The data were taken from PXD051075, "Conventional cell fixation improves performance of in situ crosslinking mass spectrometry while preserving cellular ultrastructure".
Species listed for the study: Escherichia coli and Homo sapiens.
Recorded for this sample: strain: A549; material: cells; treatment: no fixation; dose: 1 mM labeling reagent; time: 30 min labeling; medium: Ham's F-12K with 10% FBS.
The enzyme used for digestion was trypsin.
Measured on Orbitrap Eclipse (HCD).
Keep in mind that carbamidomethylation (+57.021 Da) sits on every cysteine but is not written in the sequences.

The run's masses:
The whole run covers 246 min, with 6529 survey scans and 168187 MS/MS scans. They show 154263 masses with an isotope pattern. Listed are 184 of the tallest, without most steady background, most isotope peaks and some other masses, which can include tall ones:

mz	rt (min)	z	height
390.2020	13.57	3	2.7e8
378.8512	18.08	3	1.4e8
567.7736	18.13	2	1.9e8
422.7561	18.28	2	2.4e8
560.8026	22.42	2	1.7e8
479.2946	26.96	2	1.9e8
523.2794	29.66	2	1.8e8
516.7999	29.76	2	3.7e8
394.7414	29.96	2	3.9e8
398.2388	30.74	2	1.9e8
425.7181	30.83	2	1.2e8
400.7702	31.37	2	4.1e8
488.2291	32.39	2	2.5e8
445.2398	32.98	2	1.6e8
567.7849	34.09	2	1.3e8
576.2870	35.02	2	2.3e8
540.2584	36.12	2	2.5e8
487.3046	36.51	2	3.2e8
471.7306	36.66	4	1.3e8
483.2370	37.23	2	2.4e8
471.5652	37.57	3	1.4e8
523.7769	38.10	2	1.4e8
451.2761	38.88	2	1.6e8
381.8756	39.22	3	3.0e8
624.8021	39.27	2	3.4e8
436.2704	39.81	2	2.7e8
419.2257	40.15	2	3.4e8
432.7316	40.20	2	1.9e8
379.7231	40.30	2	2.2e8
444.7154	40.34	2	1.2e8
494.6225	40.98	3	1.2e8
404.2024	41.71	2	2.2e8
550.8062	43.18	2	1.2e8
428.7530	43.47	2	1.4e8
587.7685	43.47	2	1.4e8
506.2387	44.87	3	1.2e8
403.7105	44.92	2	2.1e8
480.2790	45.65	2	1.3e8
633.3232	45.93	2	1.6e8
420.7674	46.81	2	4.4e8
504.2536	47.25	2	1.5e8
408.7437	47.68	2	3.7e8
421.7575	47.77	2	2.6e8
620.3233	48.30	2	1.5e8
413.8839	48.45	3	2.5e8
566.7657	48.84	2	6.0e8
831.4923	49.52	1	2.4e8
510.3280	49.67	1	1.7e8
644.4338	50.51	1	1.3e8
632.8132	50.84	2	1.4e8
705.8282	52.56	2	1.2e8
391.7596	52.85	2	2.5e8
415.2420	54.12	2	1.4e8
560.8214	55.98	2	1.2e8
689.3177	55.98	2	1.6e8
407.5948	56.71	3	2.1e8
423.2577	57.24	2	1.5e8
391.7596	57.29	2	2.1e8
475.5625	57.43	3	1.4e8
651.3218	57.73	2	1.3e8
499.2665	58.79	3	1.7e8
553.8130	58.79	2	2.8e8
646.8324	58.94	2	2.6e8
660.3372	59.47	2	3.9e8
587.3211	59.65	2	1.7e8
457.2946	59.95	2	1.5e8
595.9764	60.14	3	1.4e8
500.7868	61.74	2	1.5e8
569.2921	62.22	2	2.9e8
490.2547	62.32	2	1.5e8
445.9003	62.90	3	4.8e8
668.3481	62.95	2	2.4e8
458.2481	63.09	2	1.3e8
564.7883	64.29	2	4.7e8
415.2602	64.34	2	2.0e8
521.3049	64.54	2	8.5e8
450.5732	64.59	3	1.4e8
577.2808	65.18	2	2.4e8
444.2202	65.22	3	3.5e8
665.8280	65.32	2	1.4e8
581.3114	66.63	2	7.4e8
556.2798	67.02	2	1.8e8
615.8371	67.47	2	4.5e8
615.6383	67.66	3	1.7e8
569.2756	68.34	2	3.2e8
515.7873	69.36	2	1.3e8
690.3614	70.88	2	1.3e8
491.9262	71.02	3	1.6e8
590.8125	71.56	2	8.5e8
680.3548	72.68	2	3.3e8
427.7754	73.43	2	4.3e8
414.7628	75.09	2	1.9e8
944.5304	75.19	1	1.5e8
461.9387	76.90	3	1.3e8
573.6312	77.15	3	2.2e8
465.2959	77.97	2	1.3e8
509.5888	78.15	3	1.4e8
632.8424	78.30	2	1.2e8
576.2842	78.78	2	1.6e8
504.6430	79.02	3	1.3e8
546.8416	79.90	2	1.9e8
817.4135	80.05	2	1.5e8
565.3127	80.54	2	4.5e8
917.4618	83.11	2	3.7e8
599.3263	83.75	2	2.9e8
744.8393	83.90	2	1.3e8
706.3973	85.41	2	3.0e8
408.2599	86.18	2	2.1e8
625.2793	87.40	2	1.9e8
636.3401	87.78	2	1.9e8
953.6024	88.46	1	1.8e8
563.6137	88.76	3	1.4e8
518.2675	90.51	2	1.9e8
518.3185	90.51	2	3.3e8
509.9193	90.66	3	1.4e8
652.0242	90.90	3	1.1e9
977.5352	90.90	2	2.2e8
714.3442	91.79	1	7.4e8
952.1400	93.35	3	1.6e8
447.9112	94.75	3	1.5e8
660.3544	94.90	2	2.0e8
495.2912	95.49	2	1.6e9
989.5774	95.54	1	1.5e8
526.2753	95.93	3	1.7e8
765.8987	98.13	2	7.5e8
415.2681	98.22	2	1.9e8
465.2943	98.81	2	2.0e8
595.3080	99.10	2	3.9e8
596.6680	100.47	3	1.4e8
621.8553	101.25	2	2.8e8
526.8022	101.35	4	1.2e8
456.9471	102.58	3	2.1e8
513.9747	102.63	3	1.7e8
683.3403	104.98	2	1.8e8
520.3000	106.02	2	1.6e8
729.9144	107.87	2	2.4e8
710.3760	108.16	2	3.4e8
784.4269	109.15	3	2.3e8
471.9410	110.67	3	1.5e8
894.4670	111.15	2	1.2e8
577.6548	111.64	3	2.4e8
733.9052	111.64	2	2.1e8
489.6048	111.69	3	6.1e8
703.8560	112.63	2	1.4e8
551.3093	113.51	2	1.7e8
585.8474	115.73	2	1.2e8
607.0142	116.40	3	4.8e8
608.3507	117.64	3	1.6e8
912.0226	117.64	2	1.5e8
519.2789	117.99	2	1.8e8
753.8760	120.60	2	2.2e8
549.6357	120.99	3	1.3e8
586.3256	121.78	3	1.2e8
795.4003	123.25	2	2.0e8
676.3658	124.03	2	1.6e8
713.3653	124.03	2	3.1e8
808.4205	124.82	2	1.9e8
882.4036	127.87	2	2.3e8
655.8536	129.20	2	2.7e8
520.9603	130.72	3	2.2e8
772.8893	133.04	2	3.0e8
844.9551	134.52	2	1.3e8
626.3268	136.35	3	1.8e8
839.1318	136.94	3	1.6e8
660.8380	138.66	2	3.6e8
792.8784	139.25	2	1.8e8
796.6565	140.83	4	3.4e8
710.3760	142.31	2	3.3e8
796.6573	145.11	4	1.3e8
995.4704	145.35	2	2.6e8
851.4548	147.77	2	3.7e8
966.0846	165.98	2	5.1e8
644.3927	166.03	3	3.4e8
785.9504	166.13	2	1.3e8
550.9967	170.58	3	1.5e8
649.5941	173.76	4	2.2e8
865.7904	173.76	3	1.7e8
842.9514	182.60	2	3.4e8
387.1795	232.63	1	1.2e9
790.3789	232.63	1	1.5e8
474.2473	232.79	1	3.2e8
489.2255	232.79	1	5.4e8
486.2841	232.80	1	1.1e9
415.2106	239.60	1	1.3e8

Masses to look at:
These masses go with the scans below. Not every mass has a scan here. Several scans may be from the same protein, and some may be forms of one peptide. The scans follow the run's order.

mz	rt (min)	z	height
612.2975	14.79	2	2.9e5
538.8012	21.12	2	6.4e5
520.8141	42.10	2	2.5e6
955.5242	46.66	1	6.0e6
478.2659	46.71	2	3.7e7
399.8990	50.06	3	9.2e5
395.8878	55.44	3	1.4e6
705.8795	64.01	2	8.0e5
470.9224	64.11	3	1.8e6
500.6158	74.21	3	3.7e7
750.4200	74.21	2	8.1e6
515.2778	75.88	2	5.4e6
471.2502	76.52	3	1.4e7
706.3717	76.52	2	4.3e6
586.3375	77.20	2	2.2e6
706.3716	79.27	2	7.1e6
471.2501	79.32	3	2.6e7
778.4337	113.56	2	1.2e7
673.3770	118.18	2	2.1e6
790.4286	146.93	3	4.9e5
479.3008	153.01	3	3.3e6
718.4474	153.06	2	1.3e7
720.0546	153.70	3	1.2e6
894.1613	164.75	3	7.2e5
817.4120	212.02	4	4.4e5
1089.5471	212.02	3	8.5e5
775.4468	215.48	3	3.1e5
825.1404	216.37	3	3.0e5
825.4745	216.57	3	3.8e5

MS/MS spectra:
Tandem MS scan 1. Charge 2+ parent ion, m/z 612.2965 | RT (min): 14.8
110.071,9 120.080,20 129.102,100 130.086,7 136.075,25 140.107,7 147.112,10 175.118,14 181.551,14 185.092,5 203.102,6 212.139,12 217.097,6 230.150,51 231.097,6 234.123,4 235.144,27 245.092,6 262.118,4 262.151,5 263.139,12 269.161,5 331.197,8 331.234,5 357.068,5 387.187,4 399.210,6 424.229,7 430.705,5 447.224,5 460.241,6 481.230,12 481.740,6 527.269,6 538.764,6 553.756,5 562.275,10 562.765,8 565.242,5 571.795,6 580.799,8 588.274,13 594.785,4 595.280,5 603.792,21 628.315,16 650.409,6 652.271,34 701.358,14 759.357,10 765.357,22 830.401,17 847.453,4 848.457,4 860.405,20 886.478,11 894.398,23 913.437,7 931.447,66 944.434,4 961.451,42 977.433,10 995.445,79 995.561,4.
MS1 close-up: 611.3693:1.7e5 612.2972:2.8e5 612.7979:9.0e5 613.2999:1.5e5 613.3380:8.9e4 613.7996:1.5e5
Rank 1: VYTTMTQHSR (99%)
Interpreted peaks:
y8	961.451
a2	235.144
Imm-Y	136.075
y7	860.405
y5	628.315
y1	175.118
y8²⁺	481.230
b2	263.139
y6	759.357
Imm-H	110.071
y9²⁺	562.765
y3	399.210
y4	527.269
y7²⁺	430.705
y2	262.151
y9-H2O²⁺	553.756
b4-H2O	447.224
b8-H2O	944.434
Looks chimeric with: TKTEISEM(+15.99)NR (2+, m/z 612.80): b2 230.150, b3 331.197, b4 460.241, y4 565.242, y5 652.271, y6 765.357, y7 894.398, y8 995.445

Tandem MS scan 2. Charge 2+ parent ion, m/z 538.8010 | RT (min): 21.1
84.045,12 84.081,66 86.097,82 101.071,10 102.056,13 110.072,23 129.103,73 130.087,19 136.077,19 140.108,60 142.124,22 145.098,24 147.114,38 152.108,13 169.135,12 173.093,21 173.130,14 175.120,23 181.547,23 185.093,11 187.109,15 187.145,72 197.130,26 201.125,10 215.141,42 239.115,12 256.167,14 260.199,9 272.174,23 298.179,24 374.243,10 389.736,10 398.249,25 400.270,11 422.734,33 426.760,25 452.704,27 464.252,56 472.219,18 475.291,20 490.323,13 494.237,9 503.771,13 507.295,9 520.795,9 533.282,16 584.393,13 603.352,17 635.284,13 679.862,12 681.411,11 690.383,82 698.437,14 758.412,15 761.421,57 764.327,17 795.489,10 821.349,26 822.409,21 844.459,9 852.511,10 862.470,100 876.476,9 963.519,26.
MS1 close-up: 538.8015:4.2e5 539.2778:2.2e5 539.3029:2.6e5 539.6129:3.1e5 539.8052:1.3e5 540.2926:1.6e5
Rank 1: LTTASQTNIK (99%)
Interpreted peaks:
y8	862.470
Imm-L/I	86.097
y6	690.383
y1-H2O	129.103
a2	187.145
Imm-K-NH3	84.081
y7	761.421
b2	215.141
y1	147.114
y8-H2O²⁺	422.734
y9	963.519
b2-H2O	197.130
TA-CO internal	145.098
b3-H2O	298.179
TA internal	173.093
y4	475.291
y1-NH3	130.087
y5	603.352
Imm-Q-NH3	84.045
Imm-Q	101.071
y3	374.243
y2	260.199
y8-H2O	844.459

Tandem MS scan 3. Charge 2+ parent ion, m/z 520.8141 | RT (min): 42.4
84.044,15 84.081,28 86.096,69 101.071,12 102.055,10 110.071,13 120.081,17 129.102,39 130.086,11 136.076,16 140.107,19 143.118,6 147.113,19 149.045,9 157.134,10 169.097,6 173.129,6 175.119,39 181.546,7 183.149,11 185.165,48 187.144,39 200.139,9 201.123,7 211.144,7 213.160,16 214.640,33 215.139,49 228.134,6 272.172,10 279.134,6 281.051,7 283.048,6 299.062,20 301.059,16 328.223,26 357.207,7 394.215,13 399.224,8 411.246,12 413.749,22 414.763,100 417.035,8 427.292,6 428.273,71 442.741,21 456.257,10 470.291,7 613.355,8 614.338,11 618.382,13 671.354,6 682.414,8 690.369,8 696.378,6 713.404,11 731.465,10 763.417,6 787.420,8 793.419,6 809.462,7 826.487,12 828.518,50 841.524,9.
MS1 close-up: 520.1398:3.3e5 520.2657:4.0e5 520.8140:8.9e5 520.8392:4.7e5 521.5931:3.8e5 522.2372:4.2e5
Rank 1: TLLVADPRR (99%)
Interpreted peaks:
y3	428.273
Imm-L/I	86.096
b2	215.139
a2	187.144
y1	175.119
b3	328.223
y7²⁺	413.749
y3-NH3	411.246
y7	826.487
y5	614.338
y6	713.404
LVAD internal	399.224
b6	613.355
y6²⁺	357.207
y7-NH3	809.462
y8²⁺	470.291
b4	427.292
y6-NH3	696.378

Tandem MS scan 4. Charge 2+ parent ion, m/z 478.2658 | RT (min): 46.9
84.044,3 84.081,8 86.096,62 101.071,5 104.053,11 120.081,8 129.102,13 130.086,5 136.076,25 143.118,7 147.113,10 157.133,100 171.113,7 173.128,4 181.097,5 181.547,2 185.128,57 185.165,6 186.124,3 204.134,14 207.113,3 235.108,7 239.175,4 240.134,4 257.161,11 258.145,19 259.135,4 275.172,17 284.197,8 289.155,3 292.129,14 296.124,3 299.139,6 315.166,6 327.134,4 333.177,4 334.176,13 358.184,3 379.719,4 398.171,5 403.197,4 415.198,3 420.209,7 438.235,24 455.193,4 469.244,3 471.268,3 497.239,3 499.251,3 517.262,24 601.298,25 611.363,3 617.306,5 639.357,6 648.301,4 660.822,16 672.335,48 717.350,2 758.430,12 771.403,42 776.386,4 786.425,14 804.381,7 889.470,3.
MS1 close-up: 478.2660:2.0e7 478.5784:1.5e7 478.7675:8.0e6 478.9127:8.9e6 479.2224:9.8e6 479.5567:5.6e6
Rank 1: ALVAYYQK (99%)
Interpreted peaks:
a2	157.133
Imm-L/I	86.096
b2	185.128
y5	672.335
y6	771.403
Imm-Y	136.076
y4	601.298
y3	438.235
y2-NH3	258.145
y2	275.172
YQ internal	292.129
y1-H2O	129.102
VAY internal	334.176
y2-H2O	257.161
y1	147.113
b3	284.197
Imm-K-NH3	84.081
VA internal	171.113
VA-CO internal	143.118
AY internal	235.108
YY-CO internal	299.139
AYY internal	398.171
y1-NH3	130.086
Imm-Q	101.071
YY internal	327.134
YYQ internal	455.193
AY-CO internal	207.113
VAYY internal	497.239
Imm-Q-NH3	84.044
Looks chimeric with: ISNRPAFMPSEGK (3+, m/z 478.58): y2 204.134, b3 315.166, y3 333.177, y4 420.209, b4 471.268, y5 517.262, b6 639.357, y6 648.301, b7 786.425

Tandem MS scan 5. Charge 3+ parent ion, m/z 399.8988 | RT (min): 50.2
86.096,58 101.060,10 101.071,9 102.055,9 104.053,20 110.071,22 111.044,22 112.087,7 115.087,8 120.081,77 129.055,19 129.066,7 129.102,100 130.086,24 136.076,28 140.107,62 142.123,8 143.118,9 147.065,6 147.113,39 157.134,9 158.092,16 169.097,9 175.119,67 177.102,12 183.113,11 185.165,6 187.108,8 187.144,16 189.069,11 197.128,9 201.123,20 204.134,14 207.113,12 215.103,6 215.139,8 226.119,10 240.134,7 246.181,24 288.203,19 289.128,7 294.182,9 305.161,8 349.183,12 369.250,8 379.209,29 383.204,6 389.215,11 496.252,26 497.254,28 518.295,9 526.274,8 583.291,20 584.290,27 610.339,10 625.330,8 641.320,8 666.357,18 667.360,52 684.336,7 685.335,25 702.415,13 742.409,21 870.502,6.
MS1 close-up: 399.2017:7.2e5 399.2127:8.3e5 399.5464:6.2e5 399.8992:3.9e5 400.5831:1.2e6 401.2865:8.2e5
Rank 1: VDLKGPQVDVK (99%)
Interpreted peaks:
y1-H2O	129.102
Imm-L/I	86.096
y1	147.113
y2	246.181
y1-NH3	130.086
y7	742.409
Imm-Q	101.071
a2	187.108
b2	215.103
y8	870.502

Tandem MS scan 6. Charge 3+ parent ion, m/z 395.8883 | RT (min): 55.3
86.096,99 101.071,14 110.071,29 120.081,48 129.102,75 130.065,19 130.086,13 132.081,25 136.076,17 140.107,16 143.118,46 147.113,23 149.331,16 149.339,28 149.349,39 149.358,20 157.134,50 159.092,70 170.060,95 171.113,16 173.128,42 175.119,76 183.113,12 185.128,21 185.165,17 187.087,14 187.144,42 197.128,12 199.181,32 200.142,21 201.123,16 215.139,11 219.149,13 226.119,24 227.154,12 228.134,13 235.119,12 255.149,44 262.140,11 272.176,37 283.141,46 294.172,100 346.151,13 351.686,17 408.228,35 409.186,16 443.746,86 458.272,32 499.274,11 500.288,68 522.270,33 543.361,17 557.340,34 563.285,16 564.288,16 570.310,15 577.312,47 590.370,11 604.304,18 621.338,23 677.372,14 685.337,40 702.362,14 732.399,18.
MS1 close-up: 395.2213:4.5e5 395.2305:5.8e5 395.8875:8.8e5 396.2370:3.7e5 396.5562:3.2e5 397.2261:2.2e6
Rank 1: WLAIDANARR (99%)
Interpreted peaks:
y5²⁺	294.172
Imm-L/I	86.096
y8²⁺	443.746
y1	175.119
Imm-W	159.092
y9²⁺	500.288
y6-NH3	685.337
a2	272.176
y7²⁺	408.228
y6²⁺	351.686
y5-NH3	570.310
y6	702.362
y4-NH3	499.274

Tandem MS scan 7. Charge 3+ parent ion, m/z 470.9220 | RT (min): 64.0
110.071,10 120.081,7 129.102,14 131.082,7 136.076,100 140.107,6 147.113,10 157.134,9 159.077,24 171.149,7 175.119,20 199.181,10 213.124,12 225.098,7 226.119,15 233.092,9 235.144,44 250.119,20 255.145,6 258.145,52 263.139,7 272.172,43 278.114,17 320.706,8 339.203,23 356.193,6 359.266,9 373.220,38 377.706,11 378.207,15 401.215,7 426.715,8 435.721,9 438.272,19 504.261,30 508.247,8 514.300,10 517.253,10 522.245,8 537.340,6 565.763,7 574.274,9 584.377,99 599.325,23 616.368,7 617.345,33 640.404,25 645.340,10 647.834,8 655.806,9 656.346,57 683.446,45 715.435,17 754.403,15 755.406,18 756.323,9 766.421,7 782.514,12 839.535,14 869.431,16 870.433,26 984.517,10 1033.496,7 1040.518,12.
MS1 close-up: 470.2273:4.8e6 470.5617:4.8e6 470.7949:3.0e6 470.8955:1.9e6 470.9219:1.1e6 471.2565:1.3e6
Rank 1: VNGRPLEMIEPR (99%)
Interpreted peaks:
y11²⁺	656.346
y2	272.172
y7-NH3	870.433
y10²⁺	599.325
y1	175.119
y5	645.340
y8	984.517
y4	514.300
y7-NH3²⁺	435.721
y11-NH3²⁺	647.834
b7	766.421
y3	401.215
y2-NH3	255.145

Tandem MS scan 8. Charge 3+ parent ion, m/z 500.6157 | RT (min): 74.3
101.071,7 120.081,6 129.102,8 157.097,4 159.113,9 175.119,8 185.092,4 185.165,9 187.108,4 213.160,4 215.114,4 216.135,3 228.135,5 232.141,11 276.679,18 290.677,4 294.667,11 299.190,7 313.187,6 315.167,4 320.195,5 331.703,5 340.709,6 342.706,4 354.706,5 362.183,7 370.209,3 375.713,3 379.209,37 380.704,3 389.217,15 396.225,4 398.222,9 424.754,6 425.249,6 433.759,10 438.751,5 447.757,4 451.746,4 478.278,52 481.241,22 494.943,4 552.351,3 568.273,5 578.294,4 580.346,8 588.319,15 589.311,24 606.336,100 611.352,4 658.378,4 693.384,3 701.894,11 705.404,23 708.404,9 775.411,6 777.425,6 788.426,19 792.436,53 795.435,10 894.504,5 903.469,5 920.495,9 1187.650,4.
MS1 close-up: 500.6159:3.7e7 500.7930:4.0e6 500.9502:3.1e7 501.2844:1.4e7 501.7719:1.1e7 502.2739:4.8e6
Rank 1: PSKGPLQSVQVFGR (99%)
Interpreted peaks:
y5	606.336
y7	792.436
y4	478.278
y3	379.209
y5-NH3	589.311
y6	705.404
b8-H2O²⁺	389.217
y2	232.141
y13²⁺	701.894
b8	795.435
SV-CO internal	159.113
y8	920.495
b8²⁺	398.222
b7	708.404
b6	580.346
y1	175.119
Imm-Q	101.071
y3-NH3	362.183
b3	313.187
b8-H2O	777.425
y7-NH3	775.411
Imm-F	120.081
VQ internal	228.135
b7²⁺	354.706
y8-NH3	903.469
b9	894.504
b9-H2O²⁺	438.751
b6²⁺	290.677
precursor-NH3³⁺	494.943
y12²⁺	658.378
y2-NH3	215.114
QSV internal	315.167
y8-H2O²⁺	451.746
SV internal	187.108
y11	1187.650
b2	185.092
GPLQ internal	396.225
b3²⁺	157.097
b9²⁺	447.757
y13-NH3²⁺	693.384
a6	552.351
b4	370.209
SK internal	216.135

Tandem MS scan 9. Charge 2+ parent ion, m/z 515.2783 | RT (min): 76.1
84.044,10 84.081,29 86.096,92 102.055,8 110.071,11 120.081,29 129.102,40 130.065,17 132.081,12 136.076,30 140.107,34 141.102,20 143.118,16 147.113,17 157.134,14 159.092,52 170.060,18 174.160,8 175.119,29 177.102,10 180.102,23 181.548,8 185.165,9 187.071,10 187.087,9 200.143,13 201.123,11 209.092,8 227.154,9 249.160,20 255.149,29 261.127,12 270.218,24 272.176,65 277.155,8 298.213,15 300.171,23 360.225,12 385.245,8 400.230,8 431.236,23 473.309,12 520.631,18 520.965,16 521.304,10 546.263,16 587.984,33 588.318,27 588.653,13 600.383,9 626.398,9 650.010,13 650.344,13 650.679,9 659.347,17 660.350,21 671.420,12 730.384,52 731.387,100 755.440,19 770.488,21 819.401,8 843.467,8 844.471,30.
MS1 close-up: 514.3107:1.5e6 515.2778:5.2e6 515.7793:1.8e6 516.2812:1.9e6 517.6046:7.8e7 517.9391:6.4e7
Rank 1: WLAIDANAR (99%)
Interpreted peaks:
Imm-L/I	86.096
a2	272.176
y7	730.384
Imm-W	159.092
y1	175.119
y4	431.236
b2	300.171
y6	659.347
y5	546.263
LAI internal	298.213
y8	843.467

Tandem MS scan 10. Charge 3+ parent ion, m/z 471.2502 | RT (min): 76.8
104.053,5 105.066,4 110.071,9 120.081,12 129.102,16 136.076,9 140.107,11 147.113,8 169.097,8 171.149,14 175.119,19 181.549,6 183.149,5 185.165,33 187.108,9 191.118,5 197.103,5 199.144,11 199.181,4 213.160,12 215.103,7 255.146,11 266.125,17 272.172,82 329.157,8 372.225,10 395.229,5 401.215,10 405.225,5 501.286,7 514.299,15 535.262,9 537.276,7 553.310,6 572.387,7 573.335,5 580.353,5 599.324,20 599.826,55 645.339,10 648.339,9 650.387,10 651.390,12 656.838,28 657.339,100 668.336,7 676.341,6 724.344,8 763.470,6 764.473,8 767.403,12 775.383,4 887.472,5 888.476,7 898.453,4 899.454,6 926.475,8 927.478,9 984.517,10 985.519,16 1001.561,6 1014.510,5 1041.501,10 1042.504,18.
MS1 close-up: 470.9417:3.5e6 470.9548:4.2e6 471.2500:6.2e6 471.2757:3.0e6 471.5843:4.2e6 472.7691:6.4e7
Against scan 7, this peptide measures about 0.98 Da heavier. The peaks in common include that scan's y1, y2, y3, y4, y5, y8 and y10²⁺. Shifted by that mass, divided by the ion's charge: that scan's b7 to 767.403, y11²⁺ to 656.838.
Rank 1: VN(+0.98)GRPLEMIEPR (90%)
Interpreted peaks:
y2	272.172
y11²⁺	656.838
y10²⁺	599.324
y1	175.119
y4	514.299
b7	767.403
y2-NH3	255.146
y8	984.517
y5	645.339
y3	401.215
a2	187.108
N(+0.98)GR internal	329.157
b2	215.103
Imm-M	104.053
y7	887.472
b8	898.453

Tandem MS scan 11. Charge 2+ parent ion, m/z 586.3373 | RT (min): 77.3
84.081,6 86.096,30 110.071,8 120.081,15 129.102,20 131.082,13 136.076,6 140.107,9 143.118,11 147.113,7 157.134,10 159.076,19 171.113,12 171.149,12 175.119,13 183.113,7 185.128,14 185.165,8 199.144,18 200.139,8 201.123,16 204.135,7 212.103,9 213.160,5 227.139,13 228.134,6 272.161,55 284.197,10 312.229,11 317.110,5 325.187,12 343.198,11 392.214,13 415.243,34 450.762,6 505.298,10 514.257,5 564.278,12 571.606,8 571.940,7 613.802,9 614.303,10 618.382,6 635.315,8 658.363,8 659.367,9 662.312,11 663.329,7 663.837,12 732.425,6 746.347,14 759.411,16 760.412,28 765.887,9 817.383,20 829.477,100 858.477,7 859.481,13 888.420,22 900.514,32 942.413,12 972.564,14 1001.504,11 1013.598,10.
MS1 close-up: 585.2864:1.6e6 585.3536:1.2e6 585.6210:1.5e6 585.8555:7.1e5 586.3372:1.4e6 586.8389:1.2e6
Rank 1: SALAPNLLTSGK (99%)
Interpreted peaks:
y8	829.477
b3	272.161
y8²⁺	415.243
y9	900.514
Imm-L/I	86.096
y1-H2O	129.102
b2	159.076
AL internal	185.128
a2	131.082
y4	392.214
b4-H2O	325.187
b4	343.198
y10	1013.598
AL-CO internal	157.134
y5	505.298
PN internal	212.103
NL-CO internal	200.139
y1	147.113
y2	204.135
y6	618.382
NL internal	228.134
y7	732.425
Imm-K-NH3	84.081
y9²⁺	450.762
Looks chimeric with: VVLVTGAGAGLGR (2+, m/z 585.35): y1 175.119, b2 199.144, b3 312.229, y8 658.363, y9 759.411, y10 858.477

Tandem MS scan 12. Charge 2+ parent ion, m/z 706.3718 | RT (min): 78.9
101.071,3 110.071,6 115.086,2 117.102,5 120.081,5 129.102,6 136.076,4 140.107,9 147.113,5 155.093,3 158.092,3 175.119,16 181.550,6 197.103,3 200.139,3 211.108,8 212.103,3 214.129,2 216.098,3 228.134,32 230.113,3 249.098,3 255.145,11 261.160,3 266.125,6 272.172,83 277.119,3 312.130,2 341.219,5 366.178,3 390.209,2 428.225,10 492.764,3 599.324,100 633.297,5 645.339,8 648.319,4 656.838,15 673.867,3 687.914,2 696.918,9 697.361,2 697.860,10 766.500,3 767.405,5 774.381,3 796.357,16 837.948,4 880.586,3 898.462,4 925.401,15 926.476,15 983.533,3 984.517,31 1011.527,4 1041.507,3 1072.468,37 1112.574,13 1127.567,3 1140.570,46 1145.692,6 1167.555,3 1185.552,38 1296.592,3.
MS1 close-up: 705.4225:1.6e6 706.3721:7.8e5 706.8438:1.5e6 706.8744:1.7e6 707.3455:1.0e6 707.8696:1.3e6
Same neutral mass as scan 10, at another charge, but 2 min later. The peaks in common include scan 10's b7, y1, y2, y5, y8, y10²⁺ and y11²⁺.
Rank 1: VN(+0.98)GRPLEMIEPR (99%)
Interpreted peaks:
y10²⁺	599.324
y2	272.172
b10	1140.570
y8	984.517
y1	175.119
y11²⁺	656.838
a10	1112.574
y2-NH3	255.145
b4	428.225
precursor-NH3²⁺	697.860
y5	645.339
b7	767.405
b9	1011.527
y11-NH3²⁺	648.319
y8²⁺	492.764
a9	983.533
y6	774.381
y1-NH3	158.092
GR internal	214.129
precursor-H2O²⁺	697.361

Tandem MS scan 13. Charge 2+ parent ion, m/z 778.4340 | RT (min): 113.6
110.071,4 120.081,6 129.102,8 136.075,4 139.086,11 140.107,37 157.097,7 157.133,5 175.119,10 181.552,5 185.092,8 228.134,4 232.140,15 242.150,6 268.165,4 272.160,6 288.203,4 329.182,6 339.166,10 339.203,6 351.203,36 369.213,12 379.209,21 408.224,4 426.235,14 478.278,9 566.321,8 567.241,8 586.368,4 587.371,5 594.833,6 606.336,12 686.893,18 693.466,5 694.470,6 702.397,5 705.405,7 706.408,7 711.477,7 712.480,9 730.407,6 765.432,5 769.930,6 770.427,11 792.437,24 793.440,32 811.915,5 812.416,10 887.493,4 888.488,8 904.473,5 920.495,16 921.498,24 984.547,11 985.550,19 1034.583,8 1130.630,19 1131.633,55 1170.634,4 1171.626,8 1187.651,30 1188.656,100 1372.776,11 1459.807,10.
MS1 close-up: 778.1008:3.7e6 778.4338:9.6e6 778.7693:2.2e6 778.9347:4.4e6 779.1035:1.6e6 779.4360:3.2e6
Against scan 8, the neutral mass is about 56.03 Da heavier. Recurring here: that scan's y2, y3, y4, y5, y6, y7, y8 and y11. Moved by the same mass: that scan's b3 to 369.213, b4 to 426.235.
Rank 1: PSK(+56.03)GPLQSVQVFGR (90%)
Interpreted peaks:
b3-H2O	351.203
y11	1187.651
y7	792.437
y3	379.209
y10	1130.630
y8	920.495
y2	232.140
b4	426.235
b3	369.213
y5	606.336
y1	175.119
y4	478.278
b2	185.092
a2	157.097
y6	705.405
Imm-F	120.081
SK(+56.03)G internal	329.182
K(+56.03)GP internal	339.203
y11-NH3	1170.634
GPL internal	268.165
b4-H2O	408.224

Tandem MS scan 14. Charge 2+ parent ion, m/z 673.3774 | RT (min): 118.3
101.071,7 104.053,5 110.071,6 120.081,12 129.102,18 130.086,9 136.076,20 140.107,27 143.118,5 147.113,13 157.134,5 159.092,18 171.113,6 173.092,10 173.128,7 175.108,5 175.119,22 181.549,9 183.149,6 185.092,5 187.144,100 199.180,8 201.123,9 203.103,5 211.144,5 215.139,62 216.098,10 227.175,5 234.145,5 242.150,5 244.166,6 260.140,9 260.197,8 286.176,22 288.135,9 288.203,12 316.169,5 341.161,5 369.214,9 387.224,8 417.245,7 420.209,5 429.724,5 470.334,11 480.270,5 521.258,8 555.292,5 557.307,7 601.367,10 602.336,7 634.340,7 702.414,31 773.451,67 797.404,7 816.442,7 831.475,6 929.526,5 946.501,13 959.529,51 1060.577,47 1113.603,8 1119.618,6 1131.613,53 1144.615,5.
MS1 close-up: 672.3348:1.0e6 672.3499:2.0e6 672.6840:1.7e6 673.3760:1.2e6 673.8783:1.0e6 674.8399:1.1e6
Rank 1: TLATWATK(+56.03)ELR (90%)
Interpreted peaks:
a2	187.144
y6	773.451
b2	215.139
y9	1131.613
y7	959.529
y8	1060.577
y5	702.414
y1	175.119
b3	286.176
Imm-W	159.092
y2	288.203
y4	601.367
AT internal	173.092
b4-H2O	369.214
TW-CO internal	260.140
TW internal	288.135
b4	387.224
y9-H2O	1113.603
y3	417.245
y9-H2O²⁺	557.307
b5-H2O	555.292
y7²⁺	480.270

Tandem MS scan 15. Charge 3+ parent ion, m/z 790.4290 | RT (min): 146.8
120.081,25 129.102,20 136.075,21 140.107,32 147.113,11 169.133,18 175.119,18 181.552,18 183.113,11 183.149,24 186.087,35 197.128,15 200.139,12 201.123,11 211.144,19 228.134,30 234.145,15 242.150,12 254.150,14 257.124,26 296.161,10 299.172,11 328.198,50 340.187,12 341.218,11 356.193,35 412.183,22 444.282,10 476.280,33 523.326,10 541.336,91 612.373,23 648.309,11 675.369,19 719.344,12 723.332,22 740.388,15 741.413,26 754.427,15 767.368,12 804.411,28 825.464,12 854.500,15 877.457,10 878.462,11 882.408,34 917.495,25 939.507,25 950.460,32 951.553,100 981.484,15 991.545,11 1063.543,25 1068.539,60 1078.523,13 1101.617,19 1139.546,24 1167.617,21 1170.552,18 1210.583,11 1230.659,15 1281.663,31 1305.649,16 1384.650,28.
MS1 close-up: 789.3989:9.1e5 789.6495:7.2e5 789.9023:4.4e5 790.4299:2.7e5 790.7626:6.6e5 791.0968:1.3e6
Rank 1: AGAGVPGEQPVDLNLPLEAPPISK (99%)
Interpreted peaks:
y9	951.553
y5	541.336
a5	328.198
b5	356.193
y9²⁺	476.280
AGV internal	228.134
y7	741.413
b4	257.124
y6	612.373
PGEQ internal	412.183
y1-H2O	129.102
b14	1305.649
y2	234.145
y8	854.500
GVP internal	254.150
b12	1078.523
b9	767.368
PLE internal	340.187
LNL internal	341.218
y1	147.113
y5-H2O	523.326
y4	444.282
Looks chimeric with: ANINVENAFFTLAR (2+, m/z 790.42): y1 175.119, b2 186.087, b3 299.172, y6 754.427, y7 825.464, y8 939.507, y10 1167.617, y11 1281.663

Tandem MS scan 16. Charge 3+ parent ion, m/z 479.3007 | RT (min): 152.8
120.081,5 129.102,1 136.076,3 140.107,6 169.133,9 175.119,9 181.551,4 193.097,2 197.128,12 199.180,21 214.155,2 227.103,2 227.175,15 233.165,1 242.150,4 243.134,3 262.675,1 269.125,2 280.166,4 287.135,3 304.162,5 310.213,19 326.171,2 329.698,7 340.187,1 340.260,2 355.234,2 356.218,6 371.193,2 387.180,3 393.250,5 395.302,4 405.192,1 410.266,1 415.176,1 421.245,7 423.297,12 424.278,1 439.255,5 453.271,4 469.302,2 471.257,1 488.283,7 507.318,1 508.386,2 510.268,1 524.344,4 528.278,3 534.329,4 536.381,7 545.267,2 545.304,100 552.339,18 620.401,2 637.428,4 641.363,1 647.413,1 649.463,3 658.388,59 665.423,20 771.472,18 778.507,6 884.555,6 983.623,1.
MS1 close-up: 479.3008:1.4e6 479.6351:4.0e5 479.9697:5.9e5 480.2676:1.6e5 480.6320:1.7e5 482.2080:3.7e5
Rank 1: LLEPVLLLGK(+56.03)ER (90%)
Interpreted peaks:
y4	545.304
y5	658.388
a2	199.180
b6	665.423
PVL internal	310.213
y6	771.472
b5	552.339
b2	227.175
PVLL internal	423.297
PV internal	197.128
y1	175.119
PV-CO internal	169.133
PVLLL internal	536.381
y5²⁺	329.698
y3	488.283
y7	884.555
b7	778.507
b3	356.218
y2	304.162
LEPV internal	439.255
a5	524.344
GK(+56.03) internal	242.150
a6	637.428
b5-H2O	534.329
b4	453.271
y4-NH3	528.278
LE internal	243.134
y2-NH3	287.135
EPV internal	326.171
LGK(+56.03) internal	355.234
LLL internal	340.260
EP internal	227.103
GK(+56.03)-CO internal	214.155
GK(+56.03)E internal	371.193
y8	983.623
b6-H2O	647.413
y5-NH3	641.363
LEP internal	340.187
y3-NH3	471.257

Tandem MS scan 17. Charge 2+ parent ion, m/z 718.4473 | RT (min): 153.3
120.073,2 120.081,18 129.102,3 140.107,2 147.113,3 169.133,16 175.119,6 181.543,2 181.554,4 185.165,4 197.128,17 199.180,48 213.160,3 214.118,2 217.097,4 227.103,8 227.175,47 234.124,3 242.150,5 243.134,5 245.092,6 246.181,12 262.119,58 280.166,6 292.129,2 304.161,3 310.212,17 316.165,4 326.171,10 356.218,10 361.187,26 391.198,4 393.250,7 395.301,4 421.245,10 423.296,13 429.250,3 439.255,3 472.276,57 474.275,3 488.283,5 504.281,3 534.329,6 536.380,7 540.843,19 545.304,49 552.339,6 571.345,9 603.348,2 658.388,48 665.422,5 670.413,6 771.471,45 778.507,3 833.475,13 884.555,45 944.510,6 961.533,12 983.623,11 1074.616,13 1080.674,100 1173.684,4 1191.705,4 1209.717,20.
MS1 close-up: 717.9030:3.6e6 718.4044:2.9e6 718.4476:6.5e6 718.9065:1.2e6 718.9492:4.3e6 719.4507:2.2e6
Same neutral mass as scan 16, in a different charge state and at about the same time. Recurring here: scan 16's y1, y2, y3, y4, y5, y6, y7 and y8.
Rank 1: LLEPVLLLGK(+56.03)ER (90%)
Interpreted peaks:
y9	1080.674
y4	545.304
a2	199.180
y5	658.388
b2	227.175
y7	884.555
y6	771.471
y10	1209.717
y9²⁺	540.843
PVL internal	310.212
PV internal	197.128
PV-CO internal	169.133
PVLL internal	423.296
y8	983.623
b3	356.218
EPV internal	326.171
EP internal	227.103
PVLLL internal	536.380
y1	175.119
b5	552.339
b5-H2O	534.329
LE internal	243.134
GK(+56.03) internal	242.150
b6	665.422
y3	488.283
y10-H2O	1191.705
VL-CO internal	185.165
y2	304.161
VL internal	213.160
b7	778.507
LEPV internal	439.255

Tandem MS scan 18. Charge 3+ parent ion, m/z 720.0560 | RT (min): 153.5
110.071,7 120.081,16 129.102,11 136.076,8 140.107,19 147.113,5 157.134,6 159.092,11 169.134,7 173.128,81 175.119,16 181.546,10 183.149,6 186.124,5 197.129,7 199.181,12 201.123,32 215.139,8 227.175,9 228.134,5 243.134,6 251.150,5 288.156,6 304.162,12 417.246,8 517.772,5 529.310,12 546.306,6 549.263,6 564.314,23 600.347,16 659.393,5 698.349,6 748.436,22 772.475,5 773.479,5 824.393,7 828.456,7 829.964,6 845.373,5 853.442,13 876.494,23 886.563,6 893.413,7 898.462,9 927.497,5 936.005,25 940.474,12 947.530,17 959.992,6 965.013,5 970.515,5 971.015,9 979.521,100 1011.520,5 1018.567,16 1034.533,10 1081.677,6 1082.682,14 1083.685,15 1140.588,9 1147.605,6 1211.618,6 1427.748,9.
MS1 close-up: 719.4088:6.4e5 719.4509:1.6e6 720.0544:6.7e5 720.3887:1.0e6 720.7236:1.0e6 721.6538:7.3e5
Rank 1: TVSPDRLELEAAQK(+56.03)FLER (90%)
Interpreted peaks:
y16²⁺	979.521
a2	173.128
b2	201.123
y15²⁺	936.005
y6	876.494
y4	564.314
y5	748.436
y7	947.530
y1	175.119
Imm-F	120.081
y8	1018.567
y2	304.162
b10	1140.588
y16-NH3²⁺	971.015
b8	898.462
y3	417.246
LE-CO internal	215.139
y4-H2O	546.306
LE internal	243.134
y9	1147.605
y13²⁺	829.964
b11	1211.618
b3	288.156
y16-H2O²⁺	970.515
y15-NH3²⁺	927.497

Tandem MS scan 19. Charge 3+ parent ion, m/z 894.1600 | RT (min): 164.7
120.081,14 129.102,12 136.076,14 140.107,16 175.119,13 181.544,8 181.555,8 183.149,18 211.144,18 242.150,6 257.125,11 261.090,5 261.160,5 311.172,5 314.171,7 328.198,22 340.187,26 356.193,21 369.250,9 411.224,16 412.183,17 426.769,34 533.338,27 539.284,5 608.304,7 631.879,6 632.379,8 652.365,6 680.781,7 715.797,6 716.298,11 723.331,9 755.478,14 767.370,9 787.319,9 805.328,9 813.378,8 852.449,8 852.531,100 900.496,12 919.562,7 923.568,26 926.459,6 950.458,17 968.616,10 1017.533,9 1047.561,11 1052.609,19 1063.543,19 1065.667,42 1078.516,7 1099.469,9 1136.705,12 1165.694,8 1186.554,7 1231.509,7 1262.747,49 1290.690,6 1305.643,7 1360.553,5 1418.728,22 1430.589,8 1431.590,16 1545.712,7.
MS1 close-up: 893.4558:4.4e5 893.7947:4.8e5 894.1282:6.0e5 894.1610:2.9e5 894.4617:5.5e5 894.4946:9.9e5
Rank 1: AGAGVPGEQPVDLNLPLEAPPISK(+56.03)VR (40%)
Interpreted peaks:
y7	852.531
y11	1262.747
y7²⁺	426.769
PLE internal	340.187
y8	923.568
a5	328.198
b15	1418.728
b5	356.193
y9	1052.609
PGEQ internal	412.183
PLEA internal	411.224
y6	755.478
y1	175.119
b4	257.125
b9	767.370
y11²⁺ isotope	632.379
y10	1165.694
b14	1305.643
LEA internal	314.171
PGEQPV internal	608.304
b12	1078.516
PVDLNL internal	652.365
y11²⁺	631.879
GVPG internal	311.172
PVDLN internal	539.284

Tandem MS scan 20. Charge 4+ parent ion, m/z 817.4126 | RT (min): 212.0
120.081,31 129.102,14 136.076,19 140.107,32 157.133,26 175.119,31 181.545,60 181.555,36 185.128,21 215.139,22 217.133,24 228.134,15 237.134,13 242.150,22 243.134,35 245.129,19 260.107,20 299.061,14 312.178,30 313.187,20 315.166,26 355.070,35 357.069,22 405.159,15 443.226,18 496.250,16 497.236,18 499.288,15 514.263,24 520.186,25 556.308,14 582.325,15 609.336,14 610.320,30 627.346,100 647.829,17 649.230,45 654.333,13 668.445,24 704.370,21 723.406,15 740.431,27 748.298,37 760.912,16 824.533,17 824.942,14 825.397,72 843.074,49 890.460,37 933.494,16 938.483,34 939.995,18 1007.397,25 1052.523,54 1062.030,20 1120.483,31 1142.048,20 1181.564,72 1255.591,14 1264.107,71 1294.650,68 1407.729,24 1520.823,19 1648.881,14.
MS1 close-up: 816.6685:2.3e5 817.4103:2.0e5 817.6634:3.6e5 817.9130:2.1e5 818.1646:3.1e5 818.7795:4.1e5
Rank 1: ALQSNIIPFCDEVMQLLLENLGNENVHR (99%)
Interpreted peaks:
b6	627.346
y10	1181.564
y7	825.397
y21²⁺	1264.107
y11	1294.650
y9	1052.523
y21³⁺	843.074
PFCDE internal	649.230
y15²⁺	890.460
PFCDEV internal	748.298
LE internal	243.134
y8	938.483
y1	175.119
Imm-F	120.081
b6-NH3	610.320
y2	312.178
b7	740.431
SNI internal	315.166
a2	157.133
PFCD internal	520.186
b5	514.263
y12	1407.729
PF-CO internal	217.133
LQ internal	242.150
LE-CO internal	215.139
b2	185.128
y12²⁺	704.370
y19²⁺	1142.048
MQ internal	260.107
b3	313.187
y18²⁺	1062.030
PF internal	245.129
y13	1520.823
y16²⁺	939.995
b5-NH3	497.236
LQSN internal	443.226
y11²⁺	647.829
b5-H2O	496.250
y13²⁺	760.912
b7-NH3	723.406
NI internal	228.134
PFC internal	405.159
b6-H2O	609.336
y21-NH3²⁺	1255.591
y14²⁺	824.942
y14	1648.881
y5	654.333
VH internal	237.134

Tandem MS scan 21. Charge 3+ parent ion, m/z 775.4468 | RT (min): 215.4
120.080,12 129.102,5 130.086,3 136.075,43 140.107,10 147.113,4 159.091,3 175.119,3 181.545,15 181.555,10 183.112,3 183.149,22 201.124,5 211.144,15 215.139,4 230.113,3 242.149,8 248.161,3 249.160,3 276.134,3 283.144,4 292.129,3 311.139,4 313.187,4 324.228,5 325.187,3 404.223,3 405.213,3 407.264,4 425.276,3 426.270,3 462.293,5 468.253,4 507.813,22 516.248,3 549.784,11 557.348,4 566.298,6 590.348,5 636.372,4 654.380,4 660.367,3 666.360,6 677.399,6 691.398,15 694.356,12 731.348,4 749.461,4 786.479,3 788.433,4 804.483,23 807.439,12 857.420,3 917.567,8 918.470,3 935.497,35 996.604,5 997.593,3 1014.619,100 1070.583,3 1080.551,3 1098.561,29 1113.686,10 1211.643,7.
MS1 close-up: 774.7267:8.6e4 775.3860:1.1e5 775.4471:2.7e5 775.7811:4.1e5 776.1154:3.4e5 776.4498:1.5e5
Rank 1: FYAK(+56.03)GALQYLVPILTQTLTK (70%)
Interpreted peaks:
y9	1014.619
Imm-Y	136.075
b8	935.497
b9	1098.561
y7	804.483
y9²⁺	507.813
PI-CO internal	183.149
y6	691.398
PI internal	211.144
Imm-F	120.080
b7	807.439
b6	694.356
b9²⁺	549.784
y10	1113.686
K(+56.03)G internal	242.149
y8	917.567
b10	1211.643
b4	566.298
a6	666.360
PIL internal	324.228
y1-H2O	129.102
y5	590.348
y4	462.293
y9-H2O	996.604
PILTQT internal	654.380
b8²⁺	468.253
y10²⁺	557.348
y1	147.113
a2	283.144
b2	311.139
LT internal	215.139
AK(+56.03)G internal	313.187
K(+56.03)GAL internal	426.270
b9-H2O	1080.551
b7²⁺	404.223
y2	248.161
y1-NH3	130.086
TQ internal	230.113
b8-NH3	918.470
LQY internal	405.213
PILT internal	425.276
y7-H2O	786.479
y9-NH3	997.593
QY internal	292.129

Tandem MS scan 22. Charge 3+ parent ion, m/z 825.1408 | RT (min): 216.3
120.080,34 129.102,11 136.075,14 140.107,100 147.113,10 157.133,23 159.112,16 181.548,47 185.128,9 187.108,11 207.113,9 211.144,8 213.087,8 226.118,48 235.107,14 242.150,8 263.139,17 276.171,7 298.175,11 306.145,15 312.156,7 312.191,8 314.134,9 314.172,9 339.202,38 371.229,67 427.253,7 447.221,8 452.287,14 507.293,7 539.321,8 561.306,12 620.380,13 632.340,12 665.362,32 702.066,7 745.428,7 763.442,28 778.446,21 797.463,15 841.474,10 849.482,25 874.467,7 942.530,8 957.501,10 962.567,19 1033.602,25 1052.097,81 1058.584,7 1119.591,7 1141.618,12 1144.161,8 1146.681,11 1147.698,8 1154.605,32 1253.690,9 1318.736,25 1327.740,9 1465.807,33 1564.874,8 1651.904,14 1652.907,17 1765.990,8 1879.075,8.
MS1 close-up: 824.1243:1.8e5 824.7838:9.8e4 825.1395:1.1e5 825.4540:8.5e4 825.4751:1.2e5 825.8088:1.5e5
Rank 1: SVK(+56.03)PQILSVFGDIALAIGGEFKK (90%)
Interpreted peaks:
y20²⁺	1052.097
b3	371.229
PQI internal	339.202
Imm-F	120.080
y14	1465.807
y6	665.362
y10	1033.602
y13	1318.736
y8	849.482
y7	778.446
y9	962.567
y16 isotope	1652.907
a2	159.112
PQIL internal	452.287
y16	1651.904
b2	187.108
y11	1146.681
y1-H2O	129.102
y1	147.113
y15	1564.874
y21²⁺	1144.161
AIG internal	242.150
PQILS internal	539.321

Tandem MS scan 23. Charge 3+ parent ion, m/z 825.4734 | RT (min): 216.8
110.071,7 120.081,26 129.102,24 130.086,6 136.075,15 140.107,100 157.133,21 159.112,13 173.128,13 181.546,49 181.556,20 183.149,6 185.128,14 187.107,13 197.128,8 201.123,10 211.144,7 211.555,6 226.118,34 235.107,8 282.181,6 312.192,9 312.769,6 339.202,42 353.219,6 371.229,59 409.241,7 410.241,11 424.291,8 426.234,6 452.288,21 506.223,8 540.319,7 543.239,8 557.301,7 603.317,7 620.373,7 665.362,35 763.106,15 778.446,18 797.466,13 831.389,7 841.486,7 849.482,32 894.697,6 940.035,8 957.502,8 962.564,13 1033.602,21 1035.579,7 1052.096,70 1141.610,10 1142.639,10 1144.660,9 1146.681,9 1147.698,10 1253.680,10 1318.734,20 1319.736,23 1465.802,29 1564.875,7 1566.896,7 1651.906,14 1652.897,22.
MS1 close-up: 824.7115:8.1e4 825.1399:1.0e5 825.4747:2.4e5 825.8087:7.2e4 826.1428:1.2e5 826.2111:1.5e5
Rank 1: SVK(+56.03)PQILSVFGDIALAIGGEFKK via the M+1 peak (90%)
Interpreted peaks:
y20²⁺	1052.096
b3	371.229
PQI internal	339.202
y6	665.362
y8	849.482
y14	1465.802
Imm-F	120.081
y1-H2O	129.102
y13 isotope	1319.736
y16 isotope	1652.897
y10	1033.602
PQIL internal	452.288
y13	1318.734
y7	778.446
y21³⁺	763.106
y16	1651.906
b2	187.107
a2	159.112
y9	962.564
K(+56.03)PQ internal	410.241
y11	1146.681
y15	1564.875
y1-NH3	130.086
b3-H2O	353.219

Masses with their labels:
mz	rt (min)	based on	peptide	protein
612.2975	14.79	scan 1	VYTTMTQHSR	AHNAK2
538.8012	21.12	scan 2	LTTASQTNIK	NOL7
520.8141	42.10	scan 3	TLLVADPRR	RPS16
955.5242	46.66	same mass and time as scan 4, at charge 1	ALVAYYQK	RPS16
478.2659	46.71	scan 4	ALVAYYQK	RPS16
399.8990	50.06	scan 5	VDLKGPQVDVK	AHNAK2
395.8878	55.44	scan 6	WLAIDANARR	KPNB1
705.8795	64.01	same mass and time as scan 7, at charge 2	VNGRPLEMIEPR	RPS16
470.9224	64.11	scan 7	VNGRPLEMIEPR	RPS16
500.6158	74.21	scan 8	PSKGPLQSVQVFGR	RPS16
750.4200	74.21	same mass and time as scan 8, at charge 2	PSKGPLQSVQVFGR	RPS16
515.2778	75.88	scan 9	WLAIDANAR	KPNB1
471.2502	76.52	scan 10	VN(+0.98)GRPLEMIEPR	RPS16
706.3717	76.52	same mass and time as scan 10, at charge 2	VN(+0.98)GRPLEMIEPR	RPS16
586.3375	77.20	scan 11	SALAPNLLTSGK	POLR1G
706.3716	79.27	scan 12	VN(+0.98)GRPLEMIEPR	RPS16
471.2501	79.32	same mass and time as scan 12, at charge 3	VN(+0.98)GRPLEMIEPR	RPS16
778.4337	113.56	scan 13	PSK(+56.03)GPLQSVQVFGR	RPS16
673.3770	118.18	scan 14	TLATWATK(+56.03)ELR	KPNB1
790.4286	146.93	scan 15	AGAGVPGEQPVDLNLPLEAPPISK	AHNAK2
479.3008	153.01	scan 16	LLEPVLLLGK(+56.03)ER	RPS16
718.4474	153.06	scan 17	LLEPVLLLGK(+56.03)ER	RPS16
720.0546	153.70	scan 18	TVSPDRLELEAAQK(+56.03)FLER	KPNB1
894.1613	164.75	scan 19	AGAGVPGEQPVDLNLPLEAPPISK(+56.03)VR (only a guess)	AHNAK2, if the peptide is right
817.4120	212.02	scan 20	ALQSNIIPFCDEVMQLLLENLGNENVHR	KPNB1
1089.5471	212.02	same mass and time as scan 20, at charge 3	ALQSNIIPFCDEVMQLLLENLGNENVHR	KPNB1
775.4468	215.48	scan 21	FYAK(+56.03)GALQYLVPILTQTLTK (uncertain)	KPNB1, if the peptide is right
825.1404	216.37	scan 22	SVK(+56.03)PQILSVFGDIALAIGGEFKK	KPNB1
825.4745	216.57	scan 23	SVK(+56.03)PQILSVFGDIALAIGGEFKK via the M+1 peak	KPNB1

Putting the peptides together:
- Scans 1, 5 and 15: 3 peptides of Protein AHNAK2 (AHNAK2, Q8IVF2). These scans cover residues 4559-4569, 5439-5462 and 5534-5543 of its 5795 residues. Scan 19 may belong here too.
- Scans 3, 4, 7, 8, 10, 12, 13, 16 and 17: 5 peptides of Small ribosomal subunit protein uS9 (RPS16, P62249). These scans cover residues 2-15, 34-45, 51-62, 91-98 and 118-126 of its 146 residues.
- Scans 6, 9, 14, 18, 20, 22 and 23: 6 peptides of Importin subunit beta-1 (KPNB1, Q14974). These scans cover residues 10-27, 80-89, 680-730 and 860-870 of its 876 residues. Scan 21 may belong here too.